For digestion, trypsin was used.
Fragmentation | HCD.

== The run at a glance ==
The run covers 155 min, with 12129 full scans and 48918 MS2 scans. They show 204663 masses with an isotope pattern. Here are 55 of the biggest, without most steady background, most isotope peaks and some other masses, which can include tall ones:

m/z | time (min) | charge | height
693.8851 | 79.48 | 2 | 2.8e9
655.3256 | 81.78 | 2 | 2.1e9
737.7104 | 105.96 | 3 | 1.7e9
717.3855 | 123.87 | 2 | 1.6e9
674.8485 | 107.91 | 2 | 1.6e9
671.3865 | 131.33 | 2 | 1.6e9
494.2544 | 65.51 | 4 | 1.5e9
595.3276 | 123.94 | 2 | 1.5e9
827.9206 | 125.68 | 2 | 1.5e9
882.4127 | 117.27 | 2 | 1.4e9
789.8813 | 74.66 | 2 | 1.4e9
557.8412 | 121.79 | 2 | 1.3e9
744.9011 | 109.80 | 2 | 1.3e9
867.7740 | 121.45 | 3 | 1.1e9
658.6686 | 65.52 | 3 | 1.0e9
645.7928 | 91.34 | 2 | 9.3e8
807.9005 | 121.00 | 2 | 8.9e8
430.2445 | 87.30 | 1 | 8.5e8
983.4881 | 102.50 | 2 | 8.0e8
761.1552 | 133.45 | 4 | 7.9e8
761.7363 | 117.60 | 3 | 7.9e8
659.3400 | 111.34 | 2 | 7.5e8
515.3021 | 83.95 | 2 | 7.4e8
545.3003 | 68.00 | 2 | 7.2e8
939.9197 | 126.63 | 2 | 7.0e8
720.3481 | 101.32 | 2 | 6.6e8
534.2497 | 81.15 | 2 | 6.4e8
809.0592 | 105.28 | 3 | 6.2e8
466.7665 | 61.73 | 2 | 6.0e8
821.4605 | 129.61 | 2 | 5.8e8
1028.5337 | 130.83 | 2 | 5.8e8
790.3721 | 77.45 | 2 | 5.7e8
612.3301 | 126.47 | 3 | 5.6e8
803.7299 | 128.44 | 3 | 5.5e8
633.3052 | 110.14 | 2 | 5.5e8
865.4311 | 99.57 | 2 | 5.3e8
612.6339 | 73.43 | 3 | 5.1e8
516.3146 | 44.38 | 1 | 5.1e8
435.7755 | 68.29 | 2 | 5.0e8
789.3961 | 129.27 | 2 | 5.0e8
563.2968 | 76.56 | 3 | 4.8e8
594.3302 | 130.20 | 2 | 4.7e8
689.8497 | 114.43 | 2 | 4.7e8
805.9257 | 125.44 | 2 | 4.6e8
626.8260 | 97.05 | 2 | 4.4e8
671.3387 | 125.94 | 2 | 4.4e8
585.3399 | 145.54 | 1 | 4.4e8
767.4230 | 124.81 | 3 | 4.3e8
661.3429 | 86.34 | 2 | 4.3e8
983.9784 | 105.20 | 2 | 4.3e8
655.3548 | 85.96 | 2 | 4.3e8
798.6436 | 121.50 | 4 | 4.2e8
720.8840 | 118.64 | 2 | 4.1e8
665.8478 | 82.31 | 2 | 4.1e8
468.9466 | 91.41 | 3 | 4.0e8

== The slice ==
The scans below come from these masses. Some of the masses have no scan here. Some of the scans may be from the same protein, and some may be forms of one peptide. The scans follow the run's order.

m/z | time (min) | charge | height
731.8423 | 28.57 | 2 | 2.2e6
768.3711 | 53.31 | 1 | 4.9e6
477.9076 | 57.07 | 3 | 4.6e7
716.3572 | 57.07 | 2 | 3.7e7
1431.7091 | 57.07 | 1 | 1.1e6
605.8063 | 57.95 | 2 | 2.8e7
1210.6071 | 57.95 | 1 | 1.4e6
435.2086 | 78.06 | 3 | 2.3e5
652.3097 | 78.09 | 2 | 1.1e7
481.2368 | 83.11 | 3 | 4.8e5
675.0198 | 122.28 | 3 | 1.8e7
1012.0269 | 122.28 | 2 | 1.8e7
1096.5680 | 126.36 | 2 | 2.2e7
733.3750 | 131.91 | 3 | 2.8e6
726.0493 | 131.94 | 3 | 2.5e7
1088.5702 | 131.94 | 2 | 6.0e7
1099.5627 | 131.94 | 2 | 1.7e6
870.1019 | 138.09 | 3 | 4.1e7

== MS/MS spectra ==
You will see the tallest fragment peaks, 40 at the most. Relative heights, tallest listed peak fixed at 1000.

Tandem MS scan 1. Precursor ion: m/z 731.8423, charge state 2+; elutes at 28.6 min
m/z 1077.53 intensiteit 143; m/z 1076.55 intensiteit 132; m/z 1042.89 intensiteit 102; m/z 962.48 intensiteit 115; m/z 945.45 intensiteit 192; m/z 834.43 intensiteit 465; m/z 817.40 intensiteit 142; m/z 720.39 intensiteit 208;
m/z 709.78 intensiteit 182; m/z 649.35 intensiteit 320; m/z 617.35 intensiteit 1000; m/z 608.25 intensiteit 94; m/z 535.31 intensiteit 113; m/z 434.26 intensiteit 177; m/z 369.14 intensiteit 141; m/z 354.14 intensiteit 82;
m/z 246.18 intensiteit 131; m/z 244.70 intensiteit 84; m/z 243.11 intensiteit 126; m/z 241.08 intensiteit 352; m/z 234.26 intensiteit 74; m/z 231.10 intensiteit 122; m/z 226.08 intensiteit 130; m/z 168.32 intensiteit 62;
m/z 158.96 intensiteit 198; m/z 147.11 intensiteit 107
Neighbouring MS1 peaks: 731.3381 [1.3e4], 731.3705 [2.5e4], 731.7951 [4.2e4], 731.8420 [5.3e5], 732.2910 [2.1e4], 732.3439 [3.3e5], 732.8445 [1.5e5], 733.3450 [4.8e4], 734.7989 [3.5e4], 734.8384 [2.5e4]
Call: EEQNQNANTSTVK [0.99]
Source protein: Uncharacterized protein (Bd2005, Q6MLK3)
Peak assignments:
y1	147.11
a2	231.10
b2-H2O	241.08
internal QN	243.11
y2	246.18
b3-H2O	369.14
y4	434.26
y5	535.31
y6	649.35
y7	720.39
y8-NH3	817.40
y8	834.43
y9	962.48

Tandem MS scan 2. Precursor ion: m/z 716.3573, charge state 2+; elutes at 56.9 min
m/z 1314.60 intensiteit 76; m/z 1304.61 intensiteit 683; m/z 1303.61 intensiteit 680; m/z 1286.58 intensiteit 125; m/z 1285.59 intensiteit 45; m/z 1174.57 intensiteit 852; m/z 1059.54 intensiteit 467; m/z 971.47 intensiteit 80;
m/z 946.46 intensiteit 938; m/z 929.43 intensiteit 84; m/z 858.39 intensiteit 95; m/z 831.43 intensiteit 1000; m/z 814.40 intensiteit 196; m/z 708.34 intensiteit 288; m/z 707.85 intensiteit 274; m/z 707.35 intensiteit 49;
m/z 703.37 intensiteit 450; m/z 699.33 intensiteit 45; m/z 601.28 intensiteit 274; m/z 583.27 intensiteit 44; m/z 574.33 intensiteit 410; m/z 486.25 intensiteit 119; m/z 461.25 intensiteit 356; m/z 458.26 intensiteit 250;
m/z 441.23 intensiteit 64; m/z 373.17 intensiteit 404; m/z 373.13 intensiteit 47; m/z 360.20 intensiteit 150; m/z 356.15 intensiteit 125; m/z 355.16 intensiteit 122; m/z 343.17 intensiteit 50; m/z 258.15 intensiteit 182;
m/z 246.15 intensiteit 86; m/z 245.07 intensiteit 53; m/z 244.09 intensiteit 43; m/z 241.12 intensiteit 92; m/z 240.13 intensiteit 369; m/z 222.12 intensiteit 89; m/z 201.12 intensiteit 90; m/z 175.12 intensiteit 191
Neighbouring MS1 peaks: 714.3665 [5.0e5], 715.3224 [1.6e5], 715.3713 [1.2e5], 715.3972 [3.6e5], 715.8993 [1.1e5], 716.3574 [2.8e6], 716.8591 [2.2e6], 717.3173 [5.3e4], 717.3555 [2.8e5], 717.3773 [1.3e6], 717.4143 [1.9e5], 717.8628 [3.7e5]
Call: KEDIDQEITNAR [0.99]
Source protein: Uncharacterized protein (Bd2005, Q6MLK3)
Peak assignments:
y1	175.12
b2-H2O	240.13
b2-NH3	241.12
internal DQ	244.09
internal ED	245.07
y2	246.15
b2	258.15
y3-NH3	343.17
b3-H2O	355.16
b3-NH3	356.15
y3	360.20
b3	373.17
a4	458.26
y4	461.25
b4	486.25
y5	574.33
b5-H2O	583.27
b5	601.28
y6	703.37
precursor-H2O++	707.35
precursor-NH3++	707.85
y7-NH3	814.40
y7	831.43
b7	858.39
y8-NH3	929.43
y8	946.46
b8	971.47
y9	1059.54
y10	1174.57
y11-H2O	1285.59
y11-NH3	1286.58
y11	1303.61
y11 M+1	1304.61

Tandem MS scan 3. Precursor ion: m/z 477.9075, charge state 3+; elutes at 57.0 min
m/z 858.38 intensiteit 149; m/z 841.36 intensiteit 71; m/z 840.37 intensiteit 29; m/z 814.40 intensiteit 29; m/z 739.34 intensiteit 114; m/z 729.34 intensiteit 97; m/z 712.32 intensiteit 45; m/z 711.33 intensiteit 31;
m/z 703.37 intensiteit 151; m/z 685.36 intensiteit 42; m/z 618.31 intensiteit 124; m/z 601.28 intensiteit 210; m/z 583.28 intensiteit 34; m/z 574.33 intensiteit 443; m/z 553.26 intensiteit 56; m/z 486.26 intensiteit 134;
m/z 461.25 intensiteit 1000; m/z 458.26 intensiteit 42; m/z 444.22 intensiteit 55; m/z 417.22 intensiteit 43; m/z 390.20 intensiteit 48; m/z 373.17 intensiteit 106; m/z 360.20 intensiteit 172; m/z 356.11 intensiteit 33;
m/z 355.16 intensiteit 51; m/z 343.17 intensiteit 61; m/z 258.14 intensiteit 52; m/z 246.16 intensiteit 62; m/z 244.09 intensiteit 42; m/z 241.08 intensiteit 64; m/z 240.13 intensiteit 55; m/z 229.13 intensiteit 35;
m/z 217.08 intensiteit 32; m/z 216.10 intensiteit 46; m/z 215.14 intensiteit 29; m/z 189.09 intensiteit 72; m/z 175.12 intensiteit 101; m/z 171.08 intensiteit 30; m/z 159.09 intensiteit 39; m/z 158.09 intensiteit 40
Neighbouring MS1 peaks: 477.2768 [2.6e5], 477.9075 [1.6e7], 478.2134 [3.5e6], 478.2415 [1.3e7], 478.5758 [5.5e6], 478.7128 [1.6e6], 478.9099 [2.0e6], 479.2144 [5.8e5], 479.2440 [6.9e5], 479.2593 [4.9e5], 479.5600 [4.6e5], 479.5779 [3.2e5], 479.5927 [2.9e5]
The same neutral mass as scan 2, at another charge and at about the same time. Shared peaks include that scan's b5, b7, y1, y2, y3, y4, y5 and y6.
Call: KEDIDQEITNAR [0.99]
Source protein: Uncharacterized protein (Bd2005, Q6MLK3)
Peak assignments:
y1-NH3	158.09
y1	175.12
internal IT	215.14
internal TN	216.10
y2-NH3	229.13
b2-H2O	240.13
internal DQ	244.09
y2	246.16
b2	258.14
y3-NH3	343.17
b3-H2O	355.16
y3	360.20
b3	373.17
y4-NH3	444.22
a4	458.26
y4	461.25
b4	486.26
y5	574.33
b5-H2O	583.28
b5	601.28
y6-H2O	685.36
y6	703.37
b6-H2O	711.33
b6	729.34
y7-NH3	814.40
b7-H2O	840.37
b7-NH3	841.36
b7	858.38

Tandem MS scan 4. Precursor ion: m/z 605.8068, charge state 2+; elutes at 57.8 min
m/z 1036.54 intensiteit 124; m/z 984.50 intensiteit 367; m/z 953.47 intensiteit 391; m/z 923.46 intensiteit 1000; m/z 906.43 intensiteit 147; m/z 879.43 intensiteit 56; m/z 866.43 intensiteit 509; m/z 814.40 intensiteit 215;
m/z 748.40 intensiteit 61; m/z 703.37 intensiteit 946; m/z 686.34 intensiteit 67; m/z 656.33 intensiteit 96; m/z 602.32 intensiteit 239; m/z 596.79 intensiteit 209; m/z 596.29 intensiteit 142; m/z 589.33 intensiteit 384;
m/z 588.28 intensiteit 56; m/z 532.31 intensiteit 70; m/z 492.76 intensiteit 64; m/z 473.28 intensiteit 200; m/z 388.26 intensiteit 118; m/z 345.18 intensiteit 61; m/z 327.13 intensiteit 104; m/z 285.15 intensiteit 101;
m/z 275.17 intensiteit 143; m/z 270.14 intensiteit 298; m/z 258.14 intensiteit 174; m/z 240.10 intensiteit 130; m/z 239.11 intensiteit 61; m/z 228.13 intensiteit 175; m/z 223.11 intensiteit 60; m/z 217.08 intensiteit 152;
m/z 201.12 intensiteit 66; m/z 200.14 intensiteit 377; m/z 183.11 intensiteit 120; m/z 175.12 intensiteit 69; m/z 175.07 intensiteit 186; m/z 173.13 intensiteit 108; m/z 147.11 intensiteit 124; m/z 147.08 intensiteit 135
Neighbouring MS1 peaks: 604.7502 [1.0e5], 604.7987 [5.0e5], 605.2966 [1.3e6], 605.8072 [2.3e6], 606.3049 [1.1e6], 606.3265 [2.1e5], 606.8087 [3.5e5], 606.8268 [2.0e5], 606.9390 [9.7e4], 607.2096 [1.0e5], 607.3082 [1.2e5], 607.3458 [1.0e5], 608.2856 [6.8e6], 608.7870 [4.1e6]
Call: SSLGYNGGSLQK [0.99]
Source protein: Uncharacterized protein (Bd2005, Q6MLK3)
Peak assignments:
a2	147.08
y1	147.11
internal SL-CO	173.13
b2	175.07
internal SL-H2O	183.11
internal SL	201.12
y2-NH3	258.14
b3-H2O	270.14
y2	275.17
b4	345.18
y3	388.26
y5	532.31
y6	589.33
y7-NH3	686.34
y7	703.37
y8	866.43
y9-NH3	906.43
y9	923.46
y10	1036.54

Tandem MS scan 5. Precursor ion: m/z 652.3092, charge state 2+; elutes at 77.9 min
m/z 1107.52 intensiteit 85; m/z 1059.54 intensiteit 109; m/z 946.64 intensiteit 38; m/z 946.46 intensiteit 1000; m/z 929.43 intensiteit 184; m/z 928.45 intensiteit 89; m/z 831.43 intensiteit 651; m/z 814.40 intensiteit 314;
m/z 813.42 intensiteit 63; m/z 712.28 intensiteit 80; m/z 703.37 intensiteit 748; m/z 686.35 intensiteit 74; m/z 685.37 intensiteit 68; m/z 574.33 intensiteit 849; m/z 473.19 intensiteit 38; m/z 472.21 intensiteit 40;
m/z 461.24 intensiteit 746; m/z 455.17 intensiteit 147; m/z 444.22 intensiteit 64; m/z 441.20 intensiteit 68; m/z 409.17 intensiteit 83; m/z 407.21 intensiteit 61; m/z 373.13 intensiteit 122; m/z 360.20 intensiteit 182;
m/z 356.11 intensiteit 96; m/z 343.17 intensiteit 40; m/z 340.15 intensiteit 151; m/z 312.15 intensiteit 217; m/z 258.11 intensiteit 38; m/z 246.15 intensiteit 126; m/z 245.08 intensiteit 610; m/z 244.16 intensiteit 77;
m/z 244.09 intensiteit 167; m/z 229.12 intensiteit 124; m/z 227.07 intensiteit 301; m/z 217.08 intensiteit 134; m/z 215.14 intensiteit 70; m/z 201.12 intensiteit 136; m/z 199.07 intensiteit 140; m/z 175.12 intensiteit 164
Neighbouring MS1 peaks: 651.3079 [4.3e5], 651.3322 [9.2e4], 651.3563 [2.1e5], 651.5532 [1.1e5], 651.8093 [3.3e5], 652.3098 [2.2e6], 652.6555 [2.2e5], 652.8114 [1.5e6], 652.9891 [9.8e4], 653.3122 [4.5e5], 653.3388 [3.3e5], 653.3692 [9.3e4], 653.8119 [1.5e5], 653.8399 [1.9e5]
Relative to scan 2, the neutral mass is about 128.10 Da lighter. Shared peaks include scan 2's y2, y3, y4, y5, y6, y7, y8 and y9. Moved by the same mass: scan 2's b3 to 245.08 (b2 here), b5 to 473.19 (b4 here).
Call: EDIDQEITNAR [0.99]
Source protein: Uncharacterized protein (Bd2005, Q6MLK3)
Peak assignments:
y1	175.12
internal DI-CO	201.12
internal IT	215.14
a2	217.08
b2-H2O	227.07
internal DI	229.12
internal DQ	244.09
b2	245.08
y2	246.15
internal QE	258.11
b3-H2O	340.15
y3-NH3	343.17
y3	360.20
internal DQE	373.13
y7-H2O++	407.21
y4-NH3	444.22
b4-H2O	455.17
y4	461.24
internal DIDQ	472.21
b4	473.19
y5	574.33
y6-H2O	685.37
y6	703.37
b6-H2O	712.28
y7-H2O	813.42
y7-NH3	814.40
y7	831.43
y8-H2O	928.45
y8-NH3	929.43
y8	946.46
y9	1059.54

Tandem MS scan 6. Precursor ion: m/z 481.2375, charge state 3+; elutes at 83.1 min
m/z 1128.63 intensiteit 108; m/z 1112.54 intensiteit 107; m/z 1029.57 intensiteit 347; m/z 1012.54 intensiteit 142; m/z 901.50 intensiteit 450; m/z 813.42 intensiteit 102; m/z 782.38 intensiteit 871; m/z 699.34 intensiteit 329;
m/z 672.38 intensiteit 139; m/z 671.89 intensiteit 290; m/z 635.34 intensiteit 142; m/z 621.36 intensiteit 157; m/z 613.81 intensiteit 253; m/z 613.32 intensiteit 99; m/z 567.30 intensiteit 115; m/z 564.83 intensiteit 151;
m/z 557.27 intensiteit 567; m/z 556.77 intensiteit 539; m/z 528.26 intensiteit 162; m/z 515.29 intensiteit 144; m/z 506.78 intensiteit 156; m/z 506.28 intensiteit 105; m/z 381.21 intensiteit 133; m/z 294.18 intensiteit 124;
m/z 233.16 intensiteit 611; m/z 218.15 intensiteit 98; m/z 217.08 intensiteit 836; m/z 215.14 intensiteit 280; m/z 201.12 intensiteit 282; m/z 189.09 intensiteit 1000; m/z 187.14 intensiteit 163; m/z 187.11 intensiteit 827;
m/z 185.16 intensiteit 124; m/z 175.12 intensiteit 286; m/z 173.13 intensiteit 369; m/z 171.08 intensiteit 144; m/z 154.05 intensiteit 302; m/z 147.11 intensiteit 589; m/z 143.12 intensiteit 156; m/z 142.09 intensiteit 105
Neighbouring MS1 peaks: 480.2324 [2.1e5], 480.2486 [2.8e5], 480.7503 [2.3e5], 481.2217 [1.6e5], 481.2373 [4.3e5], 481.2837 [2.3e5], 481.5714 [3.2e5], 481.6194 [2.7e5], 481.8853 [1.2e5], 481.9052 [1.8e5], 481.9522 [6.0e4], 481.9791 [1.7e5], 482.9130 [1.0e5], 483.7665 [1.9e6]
Call: SELGSK[Carboxymethyl]SQWSFK [0.75]
Source protein: Uncharacterized protein (Bd2005, Q6MLK3), if the peptide is right
Peak assignments:
y1	147.11
a2	189.09
b2	217.08
y2	294.18
y3	381.21
y8++	528.26
y9++	556.77
y9++ M+1	557.27
y4	567.30
y10++	613.32
y6	782.38
y9	1112.54

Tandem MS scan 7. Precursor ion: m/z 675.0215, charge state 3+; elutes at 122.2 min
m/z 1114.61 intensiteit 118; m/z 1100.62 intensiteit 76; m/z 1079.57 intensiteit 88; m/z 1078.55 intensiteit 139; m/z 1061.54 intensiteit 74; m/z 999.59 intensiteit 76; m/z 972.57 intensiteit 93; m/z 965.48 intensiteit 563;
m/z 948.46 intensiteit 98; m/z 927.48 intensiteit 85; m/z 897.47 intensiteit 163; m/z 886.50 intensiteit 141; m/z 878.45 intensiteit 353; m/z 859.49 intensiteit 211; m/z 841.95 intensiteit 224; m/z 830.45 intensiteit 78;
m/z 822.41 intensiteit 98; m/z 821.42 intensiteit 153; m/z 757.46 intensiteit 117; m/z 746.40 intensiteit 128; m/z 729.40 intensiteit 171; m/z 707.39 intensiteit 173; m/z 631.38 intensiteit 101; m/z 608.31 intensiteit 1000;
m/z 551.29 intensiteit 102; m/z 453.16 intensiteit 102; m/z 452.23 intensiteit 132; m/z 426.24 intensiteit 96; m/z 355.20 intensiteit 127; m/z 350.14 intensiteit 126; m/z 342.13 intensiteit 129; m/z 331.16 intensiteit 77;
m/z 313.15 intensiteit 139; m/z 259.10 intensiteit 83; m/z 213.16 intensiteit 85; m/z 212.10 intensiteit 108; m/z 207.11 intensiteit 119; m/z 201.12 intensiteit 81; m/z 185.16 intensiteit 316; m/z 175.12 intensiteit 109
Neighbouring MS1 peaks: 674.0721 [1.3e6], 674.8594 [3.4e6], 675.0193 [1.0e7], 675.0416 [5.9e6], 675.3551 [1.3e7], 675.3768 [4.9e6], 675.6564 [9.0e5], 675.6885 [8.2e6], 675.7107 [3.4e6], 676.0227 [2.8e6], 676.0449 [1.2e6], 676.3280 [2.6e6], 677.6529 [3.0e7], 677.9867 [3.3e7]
Call: ASATIESLTALSGNVGVNYR [0.99]
Source protein: Uncharacterized protein (Bd2005, Q6MLK3)
Peak assignments:
y1	175.12
internal SL	201.12
b3-H2O	212.10
internal SGN	259.10
b4-H2O	313.15
b4	331.16
b5-H2O	426.24
y3	452.23
y4	551.29
y5	608.31
y6	707.39
y7	821.42
y8	878.45
y17++	897.47
b10-H2O	927.48
y9-NH3	948.46
y9	965.48
y10-NH3	1061.54

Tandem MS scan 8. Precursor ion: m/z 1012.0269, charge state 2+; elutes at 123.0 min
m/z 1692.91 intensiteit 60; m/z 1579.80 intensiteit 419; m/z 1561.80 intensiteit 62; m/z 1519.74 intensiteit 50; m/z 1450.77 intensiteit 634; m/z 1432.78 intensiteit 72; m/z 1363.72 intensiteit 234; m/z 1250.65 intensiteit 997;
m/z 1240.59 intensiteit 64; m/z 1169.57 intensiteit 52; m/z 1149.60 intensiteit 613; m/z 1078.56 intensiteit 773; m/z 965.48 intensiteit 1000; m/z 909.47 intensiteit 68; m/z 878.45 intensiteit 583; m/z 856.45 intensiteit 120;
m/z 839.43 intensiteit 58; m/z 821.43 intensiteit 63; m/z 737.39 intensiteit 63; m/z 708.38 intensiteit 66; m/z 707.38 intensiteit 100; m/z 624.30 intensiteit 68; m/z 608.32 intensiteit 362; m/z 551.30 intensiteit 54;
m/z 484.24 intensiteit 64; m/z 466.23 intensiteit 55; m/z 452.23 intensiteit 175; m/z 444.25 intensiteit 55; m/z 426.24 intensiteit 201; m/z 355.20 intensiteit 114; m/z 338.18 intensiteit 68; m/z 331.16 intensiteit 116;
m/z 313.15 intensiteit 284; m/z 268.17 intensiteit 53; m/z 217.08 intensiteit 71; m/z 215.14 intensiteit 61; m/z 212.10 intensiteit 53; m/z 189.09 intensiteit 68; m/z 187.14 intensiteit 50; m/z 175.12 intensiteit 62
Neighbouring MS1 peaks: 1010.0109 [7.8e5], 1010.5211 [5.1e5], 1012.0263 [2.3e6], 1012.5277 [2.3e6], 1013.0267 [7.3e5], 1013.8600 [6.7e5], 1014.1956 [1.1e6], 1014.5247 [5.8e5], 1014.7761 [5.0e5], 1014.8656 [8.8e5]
The same neutral mass as scan 7, at another charge. Recurring here: scan 7's y1, y3, y4, y5, y6, y7, y8 and y9.
Call: ASATIESLTALSGNVGVNYR [0.99]
Source protein: Uncharacterized protein (Bd2005, Q6MLK3)
Peak assignments:
y1	175.12
internal TI-CO	187.14
internal ES-CO	189.09
b3-H2O	212.10
internal TI	215.14
internal ES	217.08
b4-H2O	313.15
b4	331.16
y2	338.18
b5-H2O	426.24
b5	444.25
y3	452.23
y4	551.30
y5	608.32
y6	707.38
y7	821.43
b9-H2O	856.45
y8	878.45
y9	965.48
y10	1078.56
y11	1149.60
y12	1250.65
y14	1450.77
y15-H2O	1561.80
y15	1579.80

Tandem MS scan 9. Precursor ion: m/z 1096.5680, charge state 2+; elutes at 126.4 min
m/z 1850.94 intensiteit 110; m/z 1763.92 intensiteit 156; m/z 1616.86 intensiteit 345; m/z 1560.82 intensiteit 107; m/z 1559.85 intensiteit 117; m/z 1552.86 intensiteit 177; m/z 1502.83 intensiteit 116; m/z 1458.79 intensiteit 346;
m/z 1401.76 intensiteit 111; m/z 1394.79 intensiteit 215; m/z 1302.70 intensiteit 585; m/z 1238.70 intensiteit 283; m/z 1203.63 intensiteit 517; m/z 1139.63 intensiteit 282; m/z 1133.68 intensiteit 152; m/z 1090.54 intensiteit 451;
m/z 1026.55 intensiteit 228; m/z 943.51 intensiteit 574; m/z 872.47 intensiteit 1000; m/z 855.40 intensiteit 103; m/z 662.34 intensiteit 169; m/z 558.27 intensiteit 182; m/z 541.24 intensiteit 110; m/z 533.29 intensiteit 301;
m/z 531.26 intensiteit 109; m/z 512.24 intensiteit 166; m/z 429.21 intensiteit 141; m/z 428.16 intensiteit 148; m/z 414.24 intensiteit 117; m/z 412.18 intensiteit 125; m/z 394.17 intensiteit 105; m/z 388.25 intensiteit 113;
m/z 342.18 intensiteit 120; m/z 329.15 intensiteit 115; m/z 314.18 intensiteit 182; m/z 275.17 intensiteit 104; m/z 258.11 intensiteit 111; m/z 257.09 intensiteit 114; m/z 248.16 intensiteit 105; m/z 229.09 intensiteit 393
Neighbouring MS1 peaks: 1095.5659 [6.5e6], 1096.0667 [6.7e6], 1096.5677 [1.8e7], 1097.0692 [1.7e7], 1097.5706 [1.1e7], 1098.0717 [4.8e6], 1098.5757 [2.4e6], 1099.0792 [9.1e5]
Call: GGNLSFGTGVVIM[Oxidation]APLEGDITK [0.99]
Source protein: Uncharacterized protein (Bd2005, Q6MLK3)
Peak assignments:
b3	229.09
y2	248.16
a4	314.18
b4	342.18
b5-NH3	412.18
b5	429.21
internal PLEGD	512.24
y5	533.29
b6-H2O	558.27
y6	662.34
y8	872.47
y9	943.51
y10-CH4SO	1026.55
y10	1090.54
y11-CH4SO	1139.63
y11	1203.63
y12-CH4SO	1238.70
y12	1302.70
y14-CH4SO	1394.79
y13	1401.76
y14	1458.79
y16-CH4SO	1552.86
y15	1559.85
y16	1616.86
y17	1763.92
y18	1850.94

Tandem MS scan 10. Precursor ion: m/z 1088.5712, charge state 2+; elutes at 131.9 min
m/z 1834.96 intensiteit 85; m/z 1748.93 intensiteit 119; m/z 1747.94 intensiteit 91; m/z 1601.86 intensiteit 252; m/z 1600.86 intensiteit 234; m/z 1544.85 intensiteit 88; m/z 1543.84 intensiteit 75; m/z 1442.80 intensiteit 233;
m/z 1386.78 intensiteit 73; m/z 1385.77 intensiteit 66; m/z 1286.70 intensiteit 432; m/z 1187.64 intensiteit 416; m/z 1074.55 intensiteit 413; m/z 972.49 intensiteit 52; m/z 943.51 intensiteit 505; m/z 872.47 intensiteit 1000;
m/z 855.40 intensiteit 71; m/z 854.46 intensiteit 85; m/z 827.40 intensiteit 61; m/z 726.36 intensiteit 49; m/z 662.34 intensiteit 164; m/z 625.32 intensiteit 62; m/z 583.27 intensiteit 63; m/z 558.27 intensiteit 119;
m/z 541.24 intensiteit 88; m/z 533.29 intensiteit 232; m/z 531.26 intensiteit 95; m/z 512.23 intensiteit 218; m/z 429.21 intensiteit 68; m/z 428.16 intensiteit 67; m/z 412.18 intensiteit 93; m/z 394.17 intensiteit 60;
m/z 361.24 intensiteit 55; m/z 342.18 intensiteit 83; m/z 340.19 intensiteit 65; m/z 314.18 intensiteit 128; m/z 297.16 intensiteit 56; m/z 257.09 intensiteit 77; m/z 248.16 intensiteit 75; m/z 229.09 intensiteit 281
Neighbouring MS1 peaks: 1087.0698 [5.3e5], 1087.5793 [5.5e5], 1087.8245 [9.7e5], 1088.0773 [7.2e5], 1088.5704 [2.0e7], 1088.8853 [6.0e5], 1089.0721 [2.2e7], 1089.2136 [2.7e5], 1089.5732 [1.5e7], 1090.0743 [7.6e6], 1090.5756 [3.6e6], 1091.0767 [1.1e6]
Against scan 9, the neutral mass is about 15.99 Da lighter. Shared peaks include scan 9's b3, b4, b5, y2, y5, y6, y8 and y9. Shifted by that mass: that scan's y10 to 1074.55, y11 to 1187.64, y12 to 1286.70, y13 to 1385.77, y14 to 1442.80.
Call: GGNLSFGTGVVIMAPLEGDITK [0.99]
Source protein: Uncharacterized protein (Bd2005, Q6MLK3)
Peak assignments:
b3	229.09
y2	248.16
a4	314.18
internal PLE	340.19
b4	342.18
y3	361.24
b5-NH3	412.18
b5	429.21
internal PLEGD	512.23
y5	533.29
b6-H2O	558.27
internal PLEGDI	625.32
y6	662.34
y8-H2O	854.46
y8	872.47
y9	943.51
y10	1074.55
y11	1187.64
y12	1286.70
y13	1385.77
y13 M+1	1386.78
y14	1442.80
y15	1543.84
y15 M+1	1544.85
y16	1600.86
y16 M+1	1601.86
y17	1747.94
y18	1834.96

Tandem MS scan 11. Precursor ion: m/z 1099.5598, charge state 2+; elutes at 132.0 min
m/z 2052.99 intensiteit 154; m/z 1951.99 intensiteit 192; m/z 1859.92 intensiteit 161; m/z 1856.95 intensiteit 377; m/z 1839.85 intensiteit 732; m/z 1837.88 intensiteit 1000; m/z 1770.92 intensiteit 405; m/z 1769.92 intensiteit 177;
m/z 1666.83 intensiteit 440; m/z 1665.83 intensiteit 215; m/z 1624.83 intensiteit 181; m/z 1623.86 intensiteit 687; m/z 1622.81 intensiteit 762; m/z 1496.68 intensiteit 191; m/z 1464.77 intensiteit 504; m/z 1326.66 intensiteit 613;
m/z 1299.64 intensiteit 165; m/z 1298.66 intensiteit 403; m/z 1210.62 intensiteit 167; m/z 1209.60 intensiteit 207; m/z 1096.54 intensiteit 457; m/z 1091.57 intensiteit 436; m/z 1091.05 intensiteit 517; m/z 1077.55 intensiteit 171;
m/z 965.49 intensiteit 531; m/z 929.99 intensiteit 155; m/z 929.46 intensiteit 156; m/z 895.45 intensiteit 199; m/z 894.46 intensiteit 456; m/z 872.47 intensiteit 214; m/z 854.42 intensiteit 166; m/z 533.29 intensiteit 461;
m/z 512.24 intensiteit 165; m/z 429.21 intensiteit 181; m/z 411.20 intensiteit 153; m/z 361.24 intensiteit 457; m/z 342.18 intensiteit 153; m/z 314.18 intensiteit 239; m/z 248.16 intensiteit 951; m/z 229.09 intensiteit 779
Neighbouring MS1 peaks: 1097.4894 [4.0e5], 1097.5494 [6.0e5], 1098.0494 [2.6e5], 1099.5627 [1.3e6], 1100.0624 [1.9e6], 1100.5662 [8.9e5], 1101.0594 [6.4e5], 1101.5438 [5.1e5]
Compared with scan 10, this peptide measures about 21.98 Da heavier. The peaks in common include that scan's b3, b4, b5, y2, y3 and y5. Moved by the same mass: that scan's y8 to 894.46, y9 to 965.49, y10 to 1096.54, y11 to 1209.60, y14 to 1464.77.
Call: GGNLSFGTGVVIMAPLEGDITK and a sodium ion in place of a proton (+21.982 Da), position not fixed by the fragments [0.90]
Source protein: Uncharacterized protein (Bd2005, Q6MLK3)
Peak assignments:
b3	229.09
y2	248.16
a4	314.18
b4	342.18
y3	361.24
b5-H2O	411.20
b5	429.21
y5	533.29
y8	894.46
y9	965.49
precursor-NH3++	1091.05
y10	1096.54
y11	1209.60
y14	1464.77
b17	1665.83
y17	1769.92
b19	1837.88
y18	1856.95
y19-H2O	1951.99

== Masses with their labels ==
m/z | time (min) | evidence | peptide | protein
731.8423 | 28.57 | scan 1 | EEQNQNANTSTVK | Uncharacterized protein (Q6MLK3)
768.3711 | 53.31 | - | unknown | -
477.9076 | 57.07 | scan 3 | KEDIDQEITNAR | Uncharacterized protein (Q6MLK3)
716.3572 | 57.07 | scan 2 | KEDIDQEITNAR | Uncharacterized protein (Q6MLK3)
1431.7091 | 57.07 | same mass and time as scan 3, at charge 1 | KEDIDQEITNAR | Uncharacterized protein (Q6MLK3)
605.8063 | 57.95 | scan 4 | SSLGYNGGSLQK | Uncharacterized protein (Q6MLK3)
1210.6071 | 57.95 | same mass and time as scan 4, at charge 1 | SSLGYNGGSLQK | Uncharacterized protein (Q6MLK3)
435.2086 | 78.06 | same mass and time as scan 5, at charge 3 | EDIDQEITNAR | Uncharacterized protein (Q6MLK3)
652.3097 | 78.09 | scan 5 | EDIDQEITNAR | Uncharacterized protein (Q6MLK3)
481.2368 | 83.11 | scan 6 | SELGSK[Carboxymethyl]SQWSFK (uncertain) | Uncharacterized protein (Q6MLK3), if the peptide is right
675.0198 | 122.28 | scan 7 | ASATIESLTALSGNVGVNYR | Uncharacterized protein (Q6MLK3)
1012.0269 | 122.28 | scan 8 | ASATIESLTALSGNVGVNYR | Uncharacterized protein (Q6MLK3)
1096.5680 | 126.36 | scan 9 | GGNLSFGTGVVIM[Oxidation]APLEGDITK | Uncharacterized protein (Q6MLK3)
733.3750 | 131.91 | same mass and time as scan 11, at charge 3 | GGNLSFGTGVVIMAPLEGDITK + a sodium ion in place of a proton (+21.982 Da) (site open) | Uncharacterized protein (Q6MLK3)
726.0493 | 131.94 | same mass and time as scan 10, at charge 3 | GGNLSFGTGVVIMAPLEGDITK | Uncharacterized protein (Q6MLK3)
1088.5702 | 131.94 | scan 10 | GGNLSFGTGVVIMAPLEGDITK | Uncharacterized protein (Q6MLK3)
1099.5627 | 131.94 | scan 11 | GGNLSFGTGVVIMAPLEGDITK, carrying a sodium ion in place of a proton (+21.982 Da) at an undetermined site | Uncharacterized protein (Q6MLK3)
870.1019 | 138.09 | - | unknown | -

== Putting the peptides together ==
- Scans 1, 2, 3, 4, 5, 7, 8, 9, 10 and 11: 6 peptides of Uncharacterized protein (Bd2005, Q6MLK3). These scans cover residues 23-35, 46-57, 72-83, 94-113 and 117-138 of its 325 residues. Scan 6 may belong here too.